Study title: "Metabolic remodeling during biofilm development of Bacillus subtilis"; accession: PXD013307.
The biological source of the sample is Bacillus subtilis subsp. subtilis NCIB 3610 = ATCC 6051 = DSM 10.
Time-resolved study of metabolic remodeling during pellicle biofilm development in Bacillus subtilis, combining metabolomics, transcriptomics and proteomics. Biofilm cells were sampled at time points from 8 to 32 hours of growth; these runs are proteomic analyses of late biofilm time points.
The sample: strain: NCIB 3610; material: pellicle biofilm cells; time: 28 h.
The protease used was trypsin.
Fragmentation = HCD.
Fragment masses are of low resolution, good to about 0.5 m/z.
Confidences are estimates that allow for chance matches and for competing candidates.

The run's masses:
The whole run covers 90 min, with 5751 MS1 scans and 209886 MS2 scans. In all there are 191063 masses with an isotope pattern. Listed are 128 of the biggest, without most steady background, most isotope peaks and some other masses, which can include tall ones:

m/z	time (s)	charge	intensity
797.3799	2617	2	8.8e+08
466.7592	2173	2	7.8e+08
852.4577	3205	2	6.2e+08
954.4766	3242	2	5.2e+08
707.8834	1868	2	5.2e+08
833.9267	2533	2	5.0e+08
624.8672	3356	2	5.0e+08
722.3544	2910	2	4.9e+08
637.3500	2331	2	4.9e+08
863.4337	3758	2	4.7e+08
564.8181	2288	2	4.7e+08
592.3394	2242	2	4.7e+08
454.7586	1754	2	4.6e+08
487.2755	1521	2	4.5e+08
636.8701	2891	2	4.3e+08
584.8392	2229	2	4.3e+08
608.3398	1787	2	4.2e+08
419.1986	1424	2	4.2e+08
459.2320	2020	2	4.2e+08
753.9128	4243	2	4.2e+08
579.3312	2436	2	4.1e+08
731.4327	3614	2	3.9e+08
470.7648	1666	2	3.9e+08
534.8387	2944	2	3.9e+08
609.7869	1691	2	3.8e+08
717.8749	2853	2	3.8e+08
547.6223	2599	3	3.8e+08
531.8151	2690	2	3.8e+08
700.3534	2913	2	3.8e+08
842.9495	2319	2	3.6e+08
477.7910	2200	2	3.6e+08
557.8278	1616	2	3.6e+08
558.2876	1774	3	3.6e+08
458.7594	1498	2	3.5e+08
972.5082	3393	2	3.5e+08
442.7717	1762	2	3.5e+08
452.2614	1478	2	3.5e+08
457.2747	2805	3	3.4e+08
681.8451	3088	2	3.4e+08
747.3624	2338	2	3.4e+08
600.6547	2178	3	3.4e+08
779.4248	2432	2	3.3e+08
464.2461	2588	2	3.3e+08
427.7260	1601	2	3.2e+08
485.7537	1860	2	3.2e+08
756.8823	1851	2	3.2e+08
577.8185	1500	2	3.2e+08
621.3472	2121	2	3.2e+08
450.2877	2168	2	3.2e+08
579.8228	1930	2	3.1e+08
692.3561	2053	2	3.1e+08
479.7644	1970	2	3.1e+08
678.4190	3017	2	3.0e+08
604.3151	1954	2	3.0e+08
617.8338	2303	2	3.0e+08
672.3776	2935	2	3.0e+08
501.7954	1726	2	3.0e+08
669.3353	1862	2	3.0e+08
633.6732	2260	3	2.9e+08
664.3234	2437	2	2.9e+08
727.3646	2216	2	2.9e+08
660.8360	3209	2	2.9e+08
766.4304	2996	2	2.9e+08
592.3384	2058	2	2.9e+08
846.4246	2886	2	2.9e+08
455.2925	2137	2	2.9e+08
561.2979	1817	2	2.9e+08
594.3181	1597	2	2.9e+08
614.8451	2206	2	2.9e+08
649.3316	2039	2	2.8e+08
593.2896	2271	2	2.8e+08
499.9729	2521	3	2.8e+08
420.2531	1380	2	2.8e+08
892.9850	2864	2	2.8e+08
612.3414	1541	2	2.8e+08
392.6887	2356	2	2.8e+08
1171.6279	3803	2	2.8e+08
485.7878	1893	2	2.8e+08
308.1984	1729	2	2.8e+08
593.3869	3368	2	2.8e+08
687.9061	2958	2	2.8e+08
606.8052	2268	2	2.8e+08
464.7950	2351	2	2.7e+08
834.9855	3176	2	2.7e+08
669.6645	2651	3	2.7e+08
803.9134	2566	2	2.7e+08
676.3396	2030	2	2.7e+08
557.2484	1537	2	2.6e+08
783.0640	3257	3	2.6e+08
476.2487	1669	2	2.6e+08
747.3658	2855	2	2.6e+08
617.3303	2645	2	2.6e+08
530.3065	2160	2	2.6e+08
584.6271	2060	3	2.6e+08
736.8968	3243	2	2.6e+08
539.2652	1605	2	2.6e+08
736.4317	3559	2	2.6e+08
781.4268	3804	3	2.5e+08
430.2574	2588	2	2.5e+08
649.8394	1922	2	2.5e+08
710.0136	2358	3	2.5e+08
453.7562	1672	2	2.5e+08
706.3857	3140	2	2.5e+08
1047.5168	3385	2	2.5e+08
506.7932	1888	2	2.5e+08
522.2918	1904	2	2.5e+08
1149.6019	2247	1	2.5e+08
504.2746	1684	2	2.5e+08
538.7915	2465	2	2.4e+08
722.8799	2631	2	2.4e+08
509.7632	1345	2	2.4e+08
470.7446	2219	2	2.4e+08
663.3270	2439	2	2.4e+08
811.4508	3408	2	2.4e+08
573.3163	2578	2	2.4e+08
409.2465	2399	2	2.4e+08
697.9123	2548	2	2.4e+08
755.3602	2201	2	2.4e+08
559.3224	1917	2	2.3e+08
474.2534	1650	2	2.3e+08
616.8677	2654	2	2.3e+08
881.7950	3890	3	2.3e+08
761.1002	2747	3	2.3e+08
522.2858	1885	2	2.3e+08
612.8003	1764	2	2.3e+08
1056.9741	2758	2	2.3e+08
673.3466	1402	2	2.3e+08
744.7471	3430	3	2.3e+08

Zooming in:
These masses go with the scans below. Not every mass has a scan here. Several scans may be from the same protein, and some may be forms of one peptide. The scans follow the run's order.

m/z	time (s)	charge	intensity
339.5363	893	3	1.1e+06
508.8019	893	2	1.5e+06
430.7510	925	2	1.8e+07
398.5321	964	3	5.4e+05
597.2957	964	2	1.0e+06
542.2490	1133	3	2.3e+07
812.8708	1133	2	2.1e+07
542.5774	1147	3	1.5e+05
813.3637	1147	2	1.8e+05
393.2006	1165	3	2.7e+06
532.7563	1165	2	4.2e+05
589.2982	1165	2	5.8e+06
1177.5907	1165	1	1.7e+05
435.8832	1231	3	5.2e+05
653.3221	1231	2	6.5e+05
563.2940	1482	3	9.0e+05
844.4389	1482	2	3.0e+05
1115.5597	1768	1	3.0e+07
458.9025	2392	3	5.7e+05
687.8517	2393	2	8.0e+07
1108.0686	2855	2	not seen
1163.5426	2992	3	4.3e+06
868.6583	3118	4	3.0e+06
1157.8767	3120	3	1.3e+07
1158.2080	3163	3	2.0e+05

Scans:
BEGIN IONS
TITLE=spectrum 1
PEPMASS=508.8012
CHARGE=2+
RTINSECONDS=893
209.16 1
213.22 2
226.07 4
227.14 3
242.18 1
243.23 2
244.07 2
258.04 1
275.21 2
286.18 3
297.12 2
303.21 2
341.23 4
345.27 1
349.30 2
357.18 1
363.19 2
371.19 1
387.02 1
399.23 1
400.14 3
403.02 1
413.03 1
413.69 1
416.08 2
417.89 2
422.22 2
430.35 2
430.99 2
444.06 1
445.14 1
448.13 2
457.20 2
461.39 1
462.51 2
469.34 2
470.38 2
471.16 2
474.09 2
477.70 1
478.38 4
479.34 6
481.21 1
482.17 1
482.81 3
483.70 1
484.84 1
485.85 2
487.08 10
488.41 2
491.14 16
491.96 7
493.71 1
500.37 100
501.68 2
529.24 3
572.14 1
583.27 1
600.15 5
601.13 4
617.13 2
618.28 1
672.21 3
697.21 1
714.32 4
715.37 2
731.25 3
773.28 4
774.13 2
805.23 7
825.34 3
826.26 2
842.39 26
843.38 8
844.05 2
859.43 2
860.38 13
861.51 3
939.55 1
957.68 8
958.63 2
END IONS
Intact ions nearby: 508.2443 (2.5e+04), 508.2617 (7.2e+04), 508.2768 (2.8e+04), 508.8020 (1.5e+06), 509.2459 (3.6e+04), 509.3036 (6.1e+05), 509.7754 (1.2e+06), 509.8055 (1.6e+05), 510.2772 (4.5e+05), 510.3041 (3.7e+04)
Best match: RSTALANKR
Conf.: 99%
Peak assignments: b2-H2O = 226.07, b2 = 244.07, y2-NH3 = 286.18, y3-NH3 = 400.14, b4 = 416.08, b5 = 529.24, b6 = 600.15, y6 = 672.21, b7 = 714.32, b7 M+1 = 715.37, y7 = 773.28, y7 M+1 = 774.13, b8-NH3 = 825.34, b8-NH3 M+1 = 826.26, b8 = 842.39, b8 M+1 = 843.38, y8 = 860.38, y8 M+1 = 861.51

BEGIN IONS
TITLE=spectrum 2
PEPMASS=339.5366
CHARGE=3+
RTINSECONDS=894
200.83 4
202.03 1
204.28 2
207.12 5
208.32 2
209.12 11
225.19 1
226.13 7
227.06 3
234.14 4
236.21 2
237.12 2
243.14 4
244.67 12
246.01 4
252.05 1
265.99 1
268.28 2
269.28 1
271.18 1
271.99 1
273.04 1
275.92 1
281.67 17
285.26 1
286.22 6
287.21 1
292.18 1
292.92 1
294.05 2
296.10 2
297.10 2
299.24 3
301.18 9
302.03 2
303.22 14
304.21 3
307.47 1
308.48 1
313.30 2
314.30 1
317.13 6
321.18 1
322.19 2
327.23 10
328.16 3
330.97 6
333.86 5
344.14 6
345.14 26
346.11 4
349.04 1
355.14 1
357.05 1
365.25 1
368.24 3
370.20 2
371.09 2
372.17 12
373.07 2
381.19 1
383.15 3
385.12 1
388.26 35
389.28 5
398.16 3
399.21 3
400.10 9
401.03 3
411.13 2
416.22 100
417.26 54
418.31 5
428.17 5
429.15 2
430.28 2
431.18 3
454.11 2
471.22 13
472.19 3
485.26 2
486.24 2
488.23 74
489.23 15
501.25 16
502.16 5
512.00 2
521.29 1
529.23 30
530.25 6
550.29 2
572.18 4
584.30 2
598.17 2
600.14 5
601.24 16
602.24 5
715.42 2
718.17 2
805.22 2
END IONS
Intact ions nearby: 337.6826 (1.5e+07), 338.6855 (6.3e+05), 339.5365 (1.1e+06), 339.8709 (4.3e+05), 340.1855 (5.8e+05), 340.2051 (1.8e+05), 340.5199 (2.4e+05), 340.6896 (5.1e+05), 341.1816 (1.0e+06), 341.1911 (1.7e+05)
Best match: RSTALANKR
Conf.: 99%
Peak assignments: b2-H2O = 226.13, y4 2+ = 244.67, b8 3+ or y8-H2O 3+ = 281.67, y5 2+ or b6 2+ = 301.18, y2 = 303.22, a3 = 317.13, b3-H2O = 327.23, b3 = 345.14, b4-H2O = 398.16, y3-NH3 = 400.10, y3-NH3 M+1 = 401.03, b4 = 416.22, y3 = 417.26, y3 M+1 = 418.31, y4-NH3 = 471.22, y4-NH3 M+1 = 472.19, y4 = 488.23, y4 M+1 = 489.23, b5 = 529.23, b5 M+1 = 530.25, y5 = 601.24, y5 M+1 = 602.24

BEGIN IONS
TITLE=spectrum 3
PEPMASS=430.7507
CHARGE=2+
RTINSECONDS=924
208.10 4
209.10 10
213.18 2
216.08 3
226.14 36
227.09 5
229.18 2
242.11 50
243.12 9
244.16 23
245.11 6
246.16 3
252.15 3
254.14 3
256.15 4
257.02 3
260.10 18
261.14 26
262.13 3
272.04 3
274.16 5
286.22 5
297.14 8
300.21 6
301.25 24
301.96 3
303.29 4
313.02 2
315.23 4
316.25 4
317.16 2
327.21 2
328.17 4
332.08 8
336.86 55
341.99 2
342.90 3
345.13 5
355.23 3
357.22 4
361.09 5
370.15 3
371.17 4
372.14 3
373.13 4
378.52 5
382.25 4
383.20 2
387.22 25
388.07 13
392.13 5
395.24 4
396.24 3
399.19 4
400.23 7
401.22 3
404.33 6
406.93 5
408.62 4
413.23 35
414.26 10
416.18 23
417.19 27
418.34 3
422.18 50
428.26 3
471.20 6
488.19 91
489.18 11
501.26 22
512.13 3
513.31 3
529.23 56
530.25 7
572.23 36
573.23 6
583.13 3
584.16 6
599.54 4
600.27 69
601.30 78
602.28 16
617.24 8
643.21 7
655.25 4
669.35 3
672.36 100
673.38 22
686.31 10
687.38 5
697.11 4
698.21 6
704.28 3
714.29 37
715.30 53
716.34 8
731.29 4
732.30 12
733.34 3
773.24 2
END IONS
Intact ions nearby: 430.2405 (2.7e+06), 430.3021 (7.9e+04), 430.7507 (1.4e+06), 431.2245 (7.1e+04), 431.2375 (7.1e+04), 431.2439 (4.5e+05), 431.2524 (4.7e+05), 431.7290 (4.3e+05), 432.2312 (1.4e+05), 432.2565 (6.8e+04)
Best match: no confident match

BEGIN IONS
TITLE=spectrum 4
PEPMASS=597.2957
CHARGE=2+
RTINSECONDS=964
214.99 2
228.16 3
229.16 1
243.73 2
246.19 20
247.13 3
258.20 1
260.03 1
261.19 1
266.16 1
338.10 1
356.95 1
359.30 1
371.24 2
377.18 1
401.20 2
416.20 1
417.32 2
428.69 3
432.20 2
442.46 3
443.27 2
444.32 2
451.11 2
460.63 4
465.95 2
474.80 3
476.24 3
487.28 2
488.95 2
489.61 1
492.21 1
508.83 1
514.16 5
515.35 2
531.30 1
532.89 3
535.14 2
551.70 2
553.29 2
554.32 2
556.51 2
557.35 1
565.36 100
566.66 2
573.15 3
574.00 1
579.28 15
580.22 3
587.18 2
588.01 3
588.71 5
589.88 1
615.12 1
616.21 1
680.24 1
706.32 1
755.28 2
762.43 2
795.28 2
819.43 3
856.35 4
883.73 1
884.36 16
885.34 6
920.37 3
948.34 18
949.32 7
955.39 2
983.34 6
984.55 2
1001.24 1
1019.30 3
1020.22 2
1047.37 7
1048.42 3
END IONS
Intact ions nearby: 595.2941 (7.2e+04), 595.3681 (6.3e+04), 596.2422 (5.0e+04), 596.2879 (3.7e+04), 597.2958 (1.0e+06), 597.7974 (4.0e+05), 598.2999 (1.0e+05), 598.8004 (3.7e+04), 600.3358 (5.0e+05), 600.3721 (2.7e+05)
Best match: IERDTM(ox)GEVK
Conf.: 99%
Peak assignments: y2-H2O = 228.16, y2 = 246.19, a3 = 371.24, y8 2+ = 476.24, b4 = 514.16, y5 = 579.28, y5 M+1 = 580.22, b6 = 762.43, b7 = 819.43, a8 = 920.37, b8 = 948.34, b8 M+1 = 949.32, b9 = 1047.37, b9 M+1 = 1048.42

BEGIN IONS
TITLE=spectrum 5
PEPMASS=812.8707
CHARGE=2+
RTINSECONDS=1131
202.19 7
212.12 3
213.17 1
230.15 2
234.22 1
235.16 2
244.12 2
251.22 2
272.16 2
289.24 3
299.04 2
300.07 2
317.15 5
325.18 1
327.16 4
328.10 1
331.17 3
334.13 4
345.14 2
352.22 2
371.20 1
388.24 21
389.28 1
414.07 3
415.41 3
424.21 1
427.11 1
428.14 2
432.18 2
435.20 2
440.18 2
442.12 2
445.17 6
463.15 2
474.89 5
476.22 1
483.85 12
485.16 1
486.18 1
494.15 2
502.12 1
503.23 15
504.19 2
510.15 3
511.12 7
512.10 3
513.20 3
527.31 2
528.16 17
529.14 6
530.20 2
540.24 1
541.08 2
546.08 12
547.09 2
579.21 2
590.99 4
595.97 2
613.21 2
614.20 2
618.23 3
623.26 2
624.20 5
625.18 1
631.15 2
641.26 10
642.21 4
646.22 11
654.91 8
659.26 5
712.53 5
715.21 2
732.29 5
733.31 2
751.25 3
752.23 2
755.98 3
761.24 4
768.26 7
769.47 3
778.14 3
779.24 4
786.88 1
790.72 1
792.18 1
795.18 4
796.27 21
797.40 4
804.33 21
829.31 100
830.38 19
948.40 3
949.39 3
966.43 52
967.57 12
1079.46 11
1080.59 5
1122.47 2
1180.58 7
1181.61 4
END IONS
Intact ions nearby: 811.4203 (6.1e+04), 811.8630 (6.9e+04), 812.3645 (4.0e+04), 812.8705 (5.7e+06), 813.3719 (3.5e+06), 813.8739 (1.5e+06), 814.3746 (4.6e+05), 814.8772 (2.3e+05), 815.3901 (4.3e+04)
Best match: NSDQTIHPNDDVNR
Conf.: 99%
Peak assignments: b2 = 202.19, y2-NH3 = 272.16, b3-H2O = 299.04, b3-NH3 = 300.07, b3 = 317.15, y3 = 388.24, y3 M+1 = 389.28, b4 = 445.17, y8 2+ = 483.85, y4 = 503.23, y4 M+1 = 504.19, b5-H2O = 528.16, b5 = 546.08, b5 M+1 = 547.09, y5 = 618.23, b6-H2O = 641.26, y11 2+ = 654.91, b6 = 659.26, y6 = 732.29, y6 M+1 = 733.31, b7-NH3 = 779.24, b7 = 796.27, b7 M+1 = 797.40, y7 = 829.31, y7 M+1 = 830.38, y8-H2O = 948.40, y8-NH3 = 949.39, y8 = 966.43, y8 M+1 = 967.57, y9 = 1079.46, y9 M+1 = 1080.59, b10 = 1122.47, y10 = 1180.58, y10 M+1 = 1181.61

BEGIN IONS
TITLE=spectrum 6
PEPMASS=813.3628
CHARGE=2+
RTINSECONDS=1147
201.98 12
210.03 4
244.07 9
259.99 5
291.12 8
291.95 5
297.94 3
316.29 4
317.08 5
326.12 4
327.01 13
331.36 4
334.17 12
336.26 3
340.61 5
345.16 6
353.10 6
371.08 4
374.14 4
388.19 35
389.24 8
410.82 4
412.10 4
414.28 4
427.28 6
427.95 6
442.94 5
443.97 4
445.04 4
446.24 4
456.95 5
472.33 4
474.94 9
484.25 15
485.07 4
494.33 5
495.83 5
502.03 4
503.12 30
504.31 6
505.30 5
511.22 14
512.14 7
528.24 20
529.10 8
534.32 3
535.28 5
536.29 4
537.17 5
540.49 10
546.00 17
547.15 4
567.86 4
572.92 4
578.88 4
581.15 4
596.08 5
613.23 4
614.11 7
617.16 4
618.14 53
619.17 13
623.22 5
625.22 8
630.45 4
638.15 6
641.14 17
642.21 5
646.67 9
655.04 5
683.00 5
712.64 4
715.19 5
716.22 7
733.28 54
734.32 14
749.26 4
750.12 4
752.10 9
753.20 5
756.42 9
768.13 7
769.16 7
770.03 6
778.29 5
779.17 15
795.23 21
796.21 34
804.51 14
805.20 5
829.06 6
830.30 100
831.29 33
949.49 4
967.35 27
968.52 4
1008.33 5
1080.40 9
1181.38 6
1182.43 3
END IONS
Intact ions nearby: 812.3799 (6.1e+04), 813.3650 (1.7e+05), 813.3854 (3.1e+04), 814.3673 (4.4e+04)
Relative to scan 5, this peptide measures about 0.98 Da heavier. The peaks in common include that scan's b2, b3, b5, b7, y3, y4, y5 and y8 2+.
Best match: NSDQTIHPN(deam)DDVNR
Conf.: 95%
Peak assignments: b2 = 201.98, b3 = 317.08, y3-NH3 = 371.08, y3 = 388.19, y3 M+1 = 389.24, b4-NH3 = 427.95, y8 2+ = 484.25, y4 = 503.12, y4 M+1 = 504.31, b5-H2O = 528.24, b5 = 546.00, b5 M+1 = 547.15, y5 = 618.14, y5 M+1 = 619.17, b6-H2O = 641.14, y6-H2O = 715.19, y6-NH3 = 716.22, y6 = 733.28, y6 M+1 = 734.32, y13 2+ = 756.42, b7-H2O = 778.29, b7-NH3 = 779.17, b7 = 796.21, prec-H2O 2+ = 804.51, y7 = 830.30, y7 M+1 = 831.29, y8 = 967.35, y8 M+1 = 968.52, b9 = 1008.33, y9 = 1080.40, y10 = 1181.38, y10 M+1 = 1182.43

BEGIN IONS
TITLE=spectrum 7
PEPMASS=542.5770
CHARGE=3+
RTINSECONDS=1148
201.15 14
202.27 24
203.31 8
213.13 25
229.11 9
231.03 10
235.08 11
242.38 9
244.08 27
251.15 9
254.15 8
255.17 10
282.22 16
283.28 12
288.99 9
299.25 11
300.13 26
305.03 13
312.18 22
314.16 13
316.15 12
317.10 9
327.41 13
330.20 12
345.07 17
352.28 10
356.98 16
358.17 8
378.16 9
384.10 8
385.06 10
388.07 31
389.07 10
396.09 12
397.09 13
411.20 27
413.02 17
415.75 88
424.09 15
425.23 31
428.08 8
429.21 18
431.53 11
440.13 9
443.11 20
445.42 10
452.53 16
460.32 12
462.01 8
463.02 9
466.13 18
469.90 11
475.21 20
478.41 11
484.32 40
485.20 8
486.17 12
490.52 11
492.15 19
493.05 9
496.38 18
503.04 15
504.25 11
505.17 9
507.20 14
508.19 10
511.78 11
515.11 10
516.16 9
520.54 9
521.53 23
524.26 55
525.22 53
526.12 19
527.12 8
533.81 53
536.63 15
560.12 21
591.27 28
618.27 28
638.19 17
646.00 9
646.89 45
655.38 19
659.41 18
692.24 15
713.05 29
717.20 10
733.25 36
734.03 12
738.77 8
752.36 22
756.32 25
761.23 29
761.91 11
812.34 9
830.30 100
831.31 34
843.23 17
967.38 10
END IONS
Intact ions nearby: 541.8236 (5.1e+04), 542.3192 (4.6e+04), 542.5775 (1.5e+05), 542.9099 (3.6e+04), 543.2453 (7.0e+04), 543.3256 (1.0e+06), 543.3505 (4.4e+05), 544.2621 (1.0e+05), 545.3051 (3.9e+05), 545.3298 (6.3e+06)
The same neutral mass as scan 6, in a different charge state and at about the same time. The peaks in common include scan 6's y3, y5, y6, y7, y8, y8 2+ and y13 2+.
Best match: NSDQTIHPN(deam)DDVNR
Conf.: 98%
Peak assignments: y3 = 388.07, y3 M+1 = 389.07, y7 2+ = 415.75, b4-NH3 = 428.08, y8 2+ = 484.32, y4-NH3 = 486.17, y10 2+ = 591.27, y5 = 618.27, y11 2+ = 655.38, y12 2+ = 713.05, y6 = 733.25, y13 2+ = 756.32, y7 = 830.30, y7 M+1 = 831.31, y8 = 967.38

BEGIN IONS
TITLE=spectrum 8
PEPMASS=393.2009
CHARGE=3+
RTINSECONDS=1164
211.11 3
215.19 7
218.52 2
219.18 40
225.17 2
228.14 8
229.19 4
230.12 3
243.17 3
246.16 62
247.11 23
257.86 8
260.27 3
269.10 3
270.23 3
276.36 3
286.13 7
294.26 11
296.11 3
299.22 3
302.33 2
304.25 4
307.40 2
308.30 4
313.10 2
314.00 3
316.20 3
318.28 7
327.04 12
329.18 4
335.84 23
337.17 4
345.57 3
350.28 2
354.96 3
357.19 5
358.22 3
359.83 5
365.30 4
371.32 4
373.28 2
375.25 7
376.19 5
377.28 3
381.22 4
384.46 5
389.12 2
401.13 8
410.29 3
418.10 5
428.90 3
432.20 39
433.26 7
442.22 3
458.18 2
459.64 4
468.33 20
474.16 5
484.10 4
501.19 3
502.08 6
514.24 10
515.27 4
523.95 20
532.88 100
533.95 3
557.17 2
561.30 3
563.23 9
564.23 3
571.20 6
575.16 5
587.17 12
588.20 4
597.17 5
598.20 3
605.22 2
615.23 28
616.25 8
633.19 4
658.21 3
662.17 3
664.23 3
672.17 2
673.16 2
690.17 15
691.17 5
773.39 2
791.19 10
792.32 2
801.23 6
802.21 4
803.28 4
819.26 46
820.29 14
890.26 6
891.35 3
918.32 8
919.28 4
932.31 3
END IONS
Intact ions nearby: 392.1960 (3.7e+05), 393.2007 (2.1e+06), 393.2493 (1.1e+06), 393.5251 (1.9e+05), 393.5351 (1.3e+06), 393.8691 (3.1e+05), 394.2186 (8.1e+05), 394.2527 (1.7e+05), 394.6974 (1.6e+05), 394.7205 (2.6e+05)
Relative to scan 4, the neutral mass is about 16.00 Da lighter. Shared peaks include scan 4's b4 and y2. Moved by the same mass, divided by the ion's charge: that scan's b7 to 803.28, b8 to 932.31, y5 to 563.23, y8 2+ to 468.33.
Best match: IERDTMGEVK
Conf.: 99%
Peak assignments: b2 = 243.17, y2 = 246.16, y3-H2O = 357.19, y3 = 375.25, y4 = 432.20, y4 M+1 = 433.26, y8 2+ = 468.33, b4 = 514.24, b4 M+1 = 515.27, y9-H2O 2+ = 523.95, y9 2+ = 532.88, y5 = 563.23, y5 M+1 = 564.23, b5 = 615.23, b5 M+1 = 616.25, y6 = 664.23, b7 = 803.28, b8 = 932.31

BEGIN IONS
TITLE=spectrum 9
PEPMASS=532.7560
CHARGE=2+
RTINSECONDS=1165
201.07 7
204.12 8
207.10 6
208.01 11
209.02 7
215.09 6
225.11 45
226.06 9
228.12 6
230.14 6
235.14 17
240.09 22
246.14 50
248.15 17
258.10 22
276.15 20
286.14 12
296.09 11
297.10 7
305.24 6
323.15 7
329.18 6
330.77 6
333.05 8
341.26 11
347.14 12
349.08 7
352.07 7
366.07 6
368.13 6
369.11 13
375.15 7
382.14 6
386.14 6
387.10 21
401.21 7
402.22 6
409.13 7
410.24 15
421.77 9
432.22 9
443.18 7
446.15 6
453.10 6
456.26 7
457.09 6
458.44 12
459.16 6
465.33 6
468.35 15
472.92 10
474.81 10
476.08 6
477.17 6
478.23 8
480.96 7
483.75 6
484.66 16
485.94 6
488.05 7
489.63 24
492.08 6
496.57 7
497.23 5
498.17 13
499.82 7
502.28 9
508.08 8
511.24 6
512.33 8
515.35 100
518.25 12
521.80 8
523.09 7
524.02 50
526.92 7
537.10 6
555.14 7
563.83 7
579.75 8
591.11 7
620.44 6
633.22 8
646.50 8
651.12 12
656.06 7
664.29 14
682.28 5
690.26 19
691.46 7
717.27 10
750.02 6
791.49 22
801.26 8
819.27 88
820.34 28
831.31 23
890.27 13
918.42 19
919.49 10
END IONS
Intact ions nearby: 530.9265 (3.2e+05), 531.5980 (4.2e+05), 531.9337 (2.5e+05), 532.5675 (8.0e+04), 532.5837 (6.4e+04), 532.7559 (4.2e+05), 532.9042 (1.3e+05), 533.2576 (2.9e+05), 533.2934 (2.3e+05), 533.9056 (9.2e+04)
Against scan 8, this peptide measures about 113.08 Da lighter. The two peak together, so the shorter may have broken off the longer in the ion source. Recurring here: scan 8's y2, y3, y4, y6 and y8 2+. Moved by the same mass: scan 8's b4 to 401.21 (b3 here), b5 to 502.28 (b4 here), b7 to 690.26 (b6 here), b8 to 819.27 (b7 here).
Best match: ERDTMGEVK
Conf.: 99%
Peak assignments: y2-H2O = 228.12, y2 = 246.14, a2 = 258.10, b2 = 286.14, y3 = 375.15, b3 = 401.21, y4 = 432.22, y8 2+ = 468.35, b4 = 502.28, prec-H2O 2+ = 524.02, b5 = 633.22, y6 = 664.29, b6 = 690.26, b6 M+1 = 691.46, b7-H2O = 801.26, b7 = 819.27, b7 M+1 = 820.34, b8 or y8-NH3 = 918.42

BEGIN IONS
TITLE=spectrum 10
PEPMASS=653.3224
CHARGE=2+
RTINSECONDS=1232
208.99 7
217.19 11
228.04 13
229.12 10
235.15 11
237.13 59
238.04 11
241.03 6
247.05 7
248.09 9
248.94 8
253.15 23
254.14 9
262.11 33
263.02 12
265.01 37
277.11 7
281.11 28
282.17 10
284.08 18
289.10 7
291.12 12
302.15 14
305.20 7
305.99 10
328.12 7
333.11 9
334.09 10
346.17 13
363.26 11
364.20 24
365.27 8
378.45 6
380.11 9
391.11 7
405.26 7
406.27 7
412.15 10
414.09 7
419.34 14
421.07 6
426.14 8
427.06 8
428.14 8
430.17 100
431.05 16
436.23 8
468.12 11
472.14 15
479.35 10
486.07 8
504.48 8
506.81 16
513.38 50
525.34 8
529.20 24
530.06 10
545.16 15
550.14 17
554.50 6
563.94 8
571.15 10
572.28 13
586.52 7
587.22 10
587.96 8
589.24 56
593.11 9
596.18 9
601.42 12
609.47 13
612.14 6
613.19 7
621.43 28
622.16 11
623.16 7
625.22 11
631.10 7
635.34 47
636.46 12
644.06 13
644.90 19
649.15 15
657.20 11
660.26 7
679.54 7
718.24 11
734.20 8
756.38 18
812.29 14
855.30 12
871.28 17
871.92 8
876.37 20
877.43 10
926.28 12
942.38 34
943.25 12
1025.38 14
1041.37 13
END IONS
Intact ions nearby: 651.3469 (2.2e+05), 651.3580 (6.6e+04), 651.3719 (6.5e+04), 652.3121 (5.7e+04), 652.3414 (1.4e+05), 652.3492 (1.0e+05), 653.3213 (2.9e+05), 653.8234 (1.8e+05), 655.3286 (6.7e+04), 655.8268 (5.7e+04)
Best match: DTM(ox)GEVKVPADK
Conf.: 99%
Peak assignments: y2 = 262.11, y3 = 333.11, b3 = 364.20, b3 M+1 = 365.27, y4-H2O = 412.15, b4 = 421.07, y4 = 430.17, y4 M+1 = 431.05, y5 = 529.20, y5 M+1 = 530.06, b5 = 550.14, b6-H2O = 631.10, b6 = 649.15, y6 = 657.20, y7 = 756.38, b8 = 876.37, b8 M+1 = 877.43, y9 = 942.38, y9 M+1 = 943.25

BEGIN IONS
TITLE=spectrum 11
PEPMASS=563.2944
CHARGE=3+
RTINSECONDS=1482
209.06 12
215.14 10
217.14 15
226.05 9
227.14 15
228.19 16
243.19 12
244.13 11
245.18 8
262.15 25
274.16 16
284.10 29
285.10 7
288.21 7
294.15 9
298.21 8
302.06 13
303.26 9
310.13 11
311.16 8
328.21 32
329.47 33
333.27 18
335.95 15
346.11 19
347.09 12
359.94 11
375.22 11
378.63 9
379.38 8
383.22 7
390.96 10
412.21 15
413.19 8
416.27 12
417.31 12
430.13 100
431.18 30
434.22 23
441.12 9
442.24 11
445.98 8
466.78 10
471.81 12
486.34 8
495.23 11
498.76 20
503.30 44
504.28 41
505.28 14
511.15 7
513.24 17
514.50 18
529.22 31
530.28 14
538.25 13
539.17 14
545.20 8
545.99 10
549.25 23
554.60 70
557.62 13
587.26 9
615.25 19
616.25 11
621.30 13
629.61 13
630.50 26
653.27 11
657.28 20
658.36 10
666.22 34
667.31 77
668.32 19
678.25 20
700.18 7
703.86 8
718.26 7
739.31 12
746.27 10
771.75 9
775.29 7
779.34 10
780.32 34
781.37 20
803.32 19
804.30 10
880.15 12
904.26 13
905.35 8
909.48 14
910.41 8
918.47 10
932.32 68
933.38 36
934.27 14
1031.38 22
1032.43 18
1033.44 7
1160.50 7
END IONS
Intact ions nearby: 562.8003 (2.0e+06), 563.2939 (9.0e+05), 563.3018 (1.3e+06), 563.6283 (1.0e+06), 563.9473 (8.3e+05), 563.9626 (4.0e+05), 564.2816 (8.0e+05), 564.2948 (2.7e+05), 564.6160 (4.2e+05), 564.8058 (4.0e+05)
Compared with scan 8, this peptide measures about 510.28 Da heavier. Recurring here: that scan's b5, b7 and b8.
Best match: IERDTMGEVKVPADK
Conf.: 99%
Peak assignments: y2 = 262.15, y7 2+ = 378.63, y4 = 430.13, y4 M+1 = 431.18, b8 2+ = 466.78, y9 2+ = 471.81, y5-H2O = 511.15, y5 = 529.22, y5 M+1 = 530.28, b5 = 615.25, y6 = 657.28, y6 M+1 = 658.36, b12 2+ = 678.25, a6 = 718.26, b6 = 746.27, b7 = 803.32, b7 M+1 = 804.30, b8 = 932.32, b8 M+1 = 933.38, b9 = 1031.38, b9 M+1 = 1032.43

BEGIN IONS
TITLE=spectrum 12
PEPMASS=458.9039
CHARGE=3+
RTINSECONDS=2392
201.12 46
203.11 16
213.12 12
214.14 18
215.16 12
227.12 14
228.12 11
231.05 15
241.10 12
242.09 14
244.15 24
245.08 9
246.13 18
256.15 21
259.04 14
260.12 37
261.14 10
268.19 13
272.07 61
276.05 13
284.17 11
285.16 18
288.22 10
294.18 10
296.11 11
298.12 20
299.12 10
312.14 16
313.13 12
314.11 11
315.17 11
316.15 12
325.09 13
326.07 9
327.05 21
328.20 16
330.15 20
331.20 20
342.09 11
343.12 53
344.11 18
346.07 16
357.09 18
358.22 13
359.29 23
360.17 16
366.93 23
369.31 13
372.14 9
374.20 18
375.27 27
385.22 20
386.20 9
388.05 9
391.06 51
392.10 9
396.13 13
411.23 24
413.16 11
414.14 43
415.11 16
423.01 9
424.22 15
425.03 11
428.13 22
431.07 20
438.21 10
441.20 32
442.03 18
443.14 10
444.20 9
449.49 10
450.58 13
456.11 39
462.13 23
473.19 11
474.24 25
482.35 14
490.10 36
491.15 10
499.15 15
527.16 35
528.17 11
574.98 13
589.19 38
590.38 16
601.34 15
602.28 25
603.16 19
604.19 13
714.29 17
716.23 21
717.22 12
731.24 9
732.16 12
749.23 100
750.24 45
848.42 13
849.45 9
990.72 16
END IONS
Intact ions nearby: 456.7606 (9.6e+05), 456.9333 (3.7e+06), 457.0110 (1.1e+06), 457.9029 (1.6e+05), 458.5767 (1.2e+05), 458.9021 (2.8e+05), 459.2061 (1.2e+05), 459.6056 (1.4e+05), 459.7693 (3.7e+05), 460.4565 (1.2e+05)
Best match: AEAIAAVC(cam)DDVLK
Conf.: 99%
Peak assignments: b2 = 201.12, y2 = 260.12, b3 = 272.07, y3 = 359.29, y6 2+ = 375.27, b4 = 385.22, b5-H2O = 438.21, b5 = 456.11, y4 = 474.24, b6 = 527.16, b6 M+1 = 528.17, y5 = 589.19, y5 M+1 = 590.38, y6 = 749.23, y6 M+1 = 750.24, y7 = 848.42

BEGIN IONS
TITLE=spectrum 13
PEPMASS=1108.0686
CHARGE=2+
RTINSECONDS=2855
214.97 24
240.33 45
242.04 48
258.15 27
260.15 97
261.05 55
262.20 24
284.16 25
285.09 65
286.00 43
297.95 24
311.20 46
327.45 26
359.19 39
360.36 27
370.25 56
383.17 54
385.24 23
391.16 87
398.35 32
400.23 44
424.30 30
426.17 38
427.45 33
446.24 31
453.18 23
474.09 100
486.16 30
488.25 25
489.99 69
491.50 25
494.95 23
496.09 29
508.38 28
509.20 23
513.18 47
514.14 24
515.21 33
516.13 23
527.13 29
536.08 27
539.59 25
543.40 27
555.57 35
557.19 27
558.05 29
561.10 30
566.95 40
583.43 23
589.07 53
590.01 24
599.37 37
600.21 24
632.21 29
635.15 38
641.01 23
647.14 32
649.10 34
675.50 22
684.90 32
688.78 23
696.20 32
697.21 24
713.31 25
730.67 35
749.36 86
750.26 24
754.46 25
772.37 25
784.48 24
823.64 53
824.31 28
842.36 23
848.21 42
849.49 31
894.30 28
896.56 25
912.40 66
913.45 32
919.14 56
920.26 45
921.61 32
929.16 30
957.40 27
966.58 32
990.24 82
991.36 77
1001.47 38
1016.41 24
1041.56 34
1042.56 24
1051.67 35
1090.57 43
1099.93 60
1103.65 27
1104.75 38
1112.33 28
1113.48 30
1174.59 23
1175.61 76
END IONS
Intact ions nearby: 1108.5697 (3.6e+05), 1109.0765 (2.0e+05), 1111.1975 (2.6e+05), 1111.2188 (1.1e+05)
Against scan 12, the neutral mass is about 840.43 Da heavier. The peaks in common include scan 12's y2, y3, y4, y5, y6 and y7. Moved by the same mass: scan 12's b2 to 1041.56 (b10 here), b3 to 1112.33 (b11 here).
Best match: LGNLDAEKAEAIAAVC(cam)DDVLK
Conf.: 99%
Peak assignments: y2-H2O = 242.04, y2 = 260.15, b3 = 285.09, y3 = 359.19, b4 = 398.35, y4 = 474.09, b5-NH3 = 496.09, b5 = 513.18, y5 = 589.07, y5 M+1 = 590.01, b7-NH3 = 696.20, b7 = 713.31, y6 = 749.36, y6 M+1 = 750.26, b8-NH3 = 824.31, y7 = 848.21, b9-H2O = 894.30, b9 = 912.40, b9 M+1 = 913.45, y8 = 919.14, y9 = 990.24, b10 = 1041.56, b10 M+1 = 1042.56, y20 2+ = 1051.67, y10 = 1103.65, b11 = 1112.33, y11 = 1174.59

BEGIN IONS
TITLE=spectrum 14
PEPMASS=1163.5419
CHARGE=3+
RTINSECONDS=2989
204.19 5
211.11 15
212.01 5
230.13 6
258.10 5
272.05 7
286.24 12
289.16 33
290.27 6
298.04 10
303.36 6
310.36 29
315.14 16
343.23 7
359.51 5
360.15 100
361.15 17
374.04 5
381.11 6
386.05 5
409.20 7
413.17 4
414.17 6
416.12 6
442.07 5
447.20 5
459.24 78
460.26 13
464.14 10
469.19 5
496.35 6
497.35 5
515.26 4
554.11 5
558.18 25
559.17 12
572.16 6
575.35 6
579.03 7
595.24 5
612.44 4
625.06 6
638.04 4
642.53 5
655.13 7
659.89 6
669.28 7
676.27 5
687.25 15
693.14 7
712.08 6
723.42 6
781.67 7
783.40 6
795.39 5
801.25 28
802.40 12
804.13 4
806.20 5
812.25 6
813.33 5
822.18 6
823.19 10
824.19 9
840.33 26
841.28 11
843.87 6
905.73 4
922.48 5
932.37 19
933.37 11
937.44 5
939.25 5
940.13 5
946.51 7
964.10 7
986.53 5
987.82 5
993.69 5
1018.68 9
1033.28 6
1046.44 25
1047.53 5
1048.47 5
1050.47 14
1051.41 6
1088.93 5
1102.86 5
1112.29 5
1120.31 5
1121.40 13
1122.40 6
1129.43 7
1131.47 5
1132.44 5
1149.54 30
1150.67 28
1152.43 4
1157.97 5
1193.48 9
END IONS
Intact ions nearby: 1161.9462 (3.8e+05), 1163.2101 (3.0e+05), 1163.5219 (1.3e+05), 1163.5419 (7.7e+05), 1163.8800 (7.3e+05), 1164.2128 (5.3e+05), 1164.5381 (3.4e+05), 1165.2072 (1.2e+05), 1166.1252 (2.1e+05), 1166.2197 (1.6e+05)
Best match: GKYDDNFPLVVWQTGSGTQSNM(ox)NMNEVVANR picked at isotope +1
Conf.: 85%
Peak assignments: y2-NH3 = 272.05, y2 = 289.16, y3 = 360.15, y3 M+1 = 361.15, y4 = 459.24, y4 M+1 = 460.26, b4 = 464.14, y5 = 558.18, y5 M+1 = 559.17, y6-H2O = 669.28, y6 = 687.25, y7-H2O = 783.40, y7 = 801.25, y7 M+1 = 802.40, b7-NH3 = 823.19, b7 = 840.33, b7 M+1 = 841.28, y8 = 932.37, y8 M+1 = 933.37, b8 = 937.44, y9 = 1046.44, b9 = 1050.47, b9 M+1 = 1051.41, b10-H2O = 1131.47, b10 = 1149.54, y10 = 1193.48

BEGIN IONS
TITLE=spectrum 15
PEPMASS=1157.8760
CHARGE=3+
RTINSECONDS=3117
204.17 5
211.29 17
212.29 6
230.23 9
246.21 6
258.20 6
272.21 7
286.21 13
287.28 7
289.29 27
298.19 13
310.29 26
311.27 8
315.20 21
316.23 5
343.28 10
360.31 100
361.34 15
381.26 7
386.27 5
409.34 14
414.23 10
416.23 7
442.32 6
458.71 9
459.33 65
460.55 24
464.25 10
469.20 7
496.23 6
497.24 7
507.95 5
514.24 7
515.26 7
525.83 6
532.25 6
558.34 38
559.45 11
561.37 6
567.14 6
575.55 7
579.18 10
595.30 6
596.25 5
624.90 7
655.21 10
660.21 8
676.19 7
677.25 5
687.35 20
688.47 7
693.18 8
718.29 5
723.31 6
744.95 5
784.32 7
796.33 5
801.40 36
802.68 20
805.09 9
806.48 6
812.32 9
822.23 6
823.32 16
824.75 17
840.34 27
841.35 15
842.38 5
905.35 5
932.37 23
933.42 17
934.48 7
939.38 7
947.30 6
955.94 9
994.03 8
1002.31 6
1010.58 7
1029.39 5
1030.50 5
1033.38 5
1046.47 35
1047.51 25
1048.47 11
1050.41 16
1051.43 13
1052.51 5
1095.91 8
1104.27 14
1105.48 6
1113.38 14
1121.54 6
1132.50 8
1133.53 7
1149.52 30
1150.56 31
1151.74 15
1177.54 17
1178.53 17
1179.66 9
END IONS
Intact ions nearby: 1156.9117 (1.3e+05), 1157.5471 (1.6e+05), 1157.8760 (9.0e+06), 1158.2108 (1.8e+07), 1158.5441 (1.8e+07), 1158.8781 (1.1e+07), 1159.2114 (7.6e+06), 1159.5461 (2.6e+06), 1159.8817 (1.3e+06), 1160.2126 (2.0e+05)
Best match: GKYDDNFPLVVWQTGSGTQSNMNMNEVVANR
Conf.: 99%
Peak assignments: y4 2+ = 230.23, y2 = 289.29, y3 = 360.31, y3 M+1 = 361.34, y4 = 459.33, b4 = 464.25, b8 2+ = 469.20, y5 = 558.34, y5 M+1 = 559.45, b5 = 579.18, y6 = 687.35, y6 M+1 = 688.47, b6 = 693.18, y7 = 801.40, a7 = 812.32, b7-NH3 = 823.32, b7 = 840.34, b7 M+1 = 841.35, y8 = 932.37, y9 = 1046.47, b9 = 1050.41, b9 M+1 = 1051.43, b10-NH3 = 1132.50, b10-NH3 M+1 = 1133.53, b10 = 1149.52, y10 = 1177.54

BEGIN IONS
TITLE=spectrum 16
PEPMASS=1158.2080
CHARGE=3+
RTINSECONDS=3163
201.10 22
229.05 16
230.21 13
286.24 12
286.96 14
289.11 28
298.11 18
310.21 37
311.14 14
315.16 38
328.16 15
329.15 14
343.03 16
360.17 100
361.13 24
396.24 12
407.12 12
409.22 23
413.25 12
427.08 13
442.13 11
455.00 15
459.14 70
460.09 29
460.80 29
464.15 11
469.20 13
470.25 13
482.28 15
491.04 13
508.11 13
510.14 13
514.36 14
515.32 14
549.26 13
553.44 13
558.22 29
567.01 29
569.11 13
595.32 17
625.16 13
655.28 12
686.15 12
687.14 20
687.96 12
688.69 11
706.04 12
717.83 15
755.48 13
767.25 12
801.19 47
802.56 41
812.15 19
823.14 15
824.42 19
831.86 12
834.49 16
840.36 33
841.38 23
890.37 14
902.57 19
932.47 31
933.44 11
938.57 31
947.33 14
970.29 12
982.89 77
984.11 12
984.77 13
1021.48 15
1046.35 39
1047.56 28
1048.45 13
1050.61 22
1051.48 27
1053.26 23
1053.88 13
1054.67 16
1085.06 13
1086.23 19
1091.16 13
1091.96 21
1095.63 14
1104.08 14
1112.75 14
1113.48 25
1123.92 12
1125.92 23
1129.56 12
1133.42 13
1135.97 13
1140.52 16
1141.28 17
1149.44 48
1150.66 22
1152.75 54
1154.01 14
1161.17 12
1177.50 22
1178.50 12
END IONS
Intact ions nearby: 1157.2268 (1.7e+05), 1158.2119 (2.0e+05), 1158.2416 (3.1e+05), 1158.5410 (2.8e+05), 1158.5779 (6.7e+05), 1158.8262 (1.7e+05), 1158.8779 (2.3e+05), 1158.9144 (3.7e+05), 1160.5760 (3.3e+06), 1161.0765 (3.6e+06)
Best match: GKYDDNFPLVVWQTGSGTQSNMNMNEVVANR picked at isotope +1
Conf.: 55%
Other candidates: GKYDDNFPLVVWQ(deam)TGSGTQSNMNMNEVVANR [15%]; GKYDDN(deam)FPLVVWQTGSGTQSNMNMNEVVANR [10%]
Peak assignments for the leading candidate: y2 = 289.11, y3 = 360.17, y3 M+1 = 361.13, y4 = 459.14, y4 M+1 = 460.09, b4 = 464.15, b8 2+ = 469.20, y5 = 558.22, y6 = 687.14, y6 M+1 = 687.96, b12 2+ = 717.83, y7 = 801.19, b7 = 840.36, y8 = 932.47, y8 M+1 = 933.44, y9 = 1046.35, b20 2+ = 1091.16, b10 = 1149.44, y10 = 1177.50, y10 M+1 = 1178.50

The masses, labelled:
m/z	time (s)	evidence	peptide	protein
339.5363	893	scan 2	RSTALANKR	fumC
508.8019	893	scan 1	RSTALANKR	fumC
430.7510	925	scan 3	unlabelled	-
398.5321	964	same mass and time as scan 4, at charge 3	IERDTM(ox)GEVK	fumC
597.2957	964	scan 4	IERDTM(ox)GEVK	fumC
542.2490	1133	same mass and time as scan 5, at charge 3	NSDQTIHPNDDVNR	fumC
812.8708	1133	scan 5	NSDQTIHPNDDVNR	fumC
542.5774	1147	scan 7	NSDQTIHPN(deam)DDVNR	fumC
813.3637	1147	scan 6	NSDQTIHPN(deam)DDVNR	fumC
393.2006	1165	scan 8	IERDTMGEVK	fumC
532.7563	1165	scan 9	ERDTMGEVK	fumC
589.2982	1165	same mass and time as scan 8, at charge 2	IERDTMGEVK	fumC
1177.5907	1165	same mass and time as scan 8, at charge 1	IERDTMGEVK	fumC
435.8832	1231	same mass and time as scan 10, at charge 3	DTM(ox)GEVKVPADK	fumC
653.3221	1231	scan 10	DTM(ox)GEVKVPADK	fumC
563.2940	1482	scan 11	IERDTMGEVKVPADK	fumC
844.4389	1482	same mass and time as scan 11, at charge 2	IERDTMGEVKVPADK	fumC
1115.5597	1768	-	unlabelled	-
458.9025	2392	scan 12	AEAIAAVC(cam)DDVLK	fumC
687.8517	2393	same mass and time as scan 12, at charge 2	AEAIAAVC(cam)DDVLK	fumC
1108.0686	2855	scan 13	LGNLDAEKAEAIAAVC(cam)DDVLK	fumC
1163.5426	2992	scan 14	GKYDDNFPLVVWQTGSGTQSNM(ox)NMNEVVANR picked at isotope +1	fumC
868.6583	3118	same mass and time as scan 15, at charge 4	GKYDDNFPLVVWQTGSGTQSNMNMNEVVANR	fumC
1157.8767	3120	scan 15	GKYDDNFPLVVWQTGSGTQSNMNMNEVVANR	fumC
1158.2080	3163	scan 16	GKYDDNFPLVVWQTGSGTQSNMNMNEVVANR picked at isotope +1 (uncertain)	fumC, if the peptide is right

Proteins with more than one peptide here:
- Scans 1, 2, 4, 5, 6, 7, 8, 9, 10, 11, 12, 13, 14 and 15: 9 peptides of Fumarate hydratase class II (fumC, P07343). These scans cover residues 5-19, 52-112 and 121-134 of its 462 residues. Scan 16 may belong here too.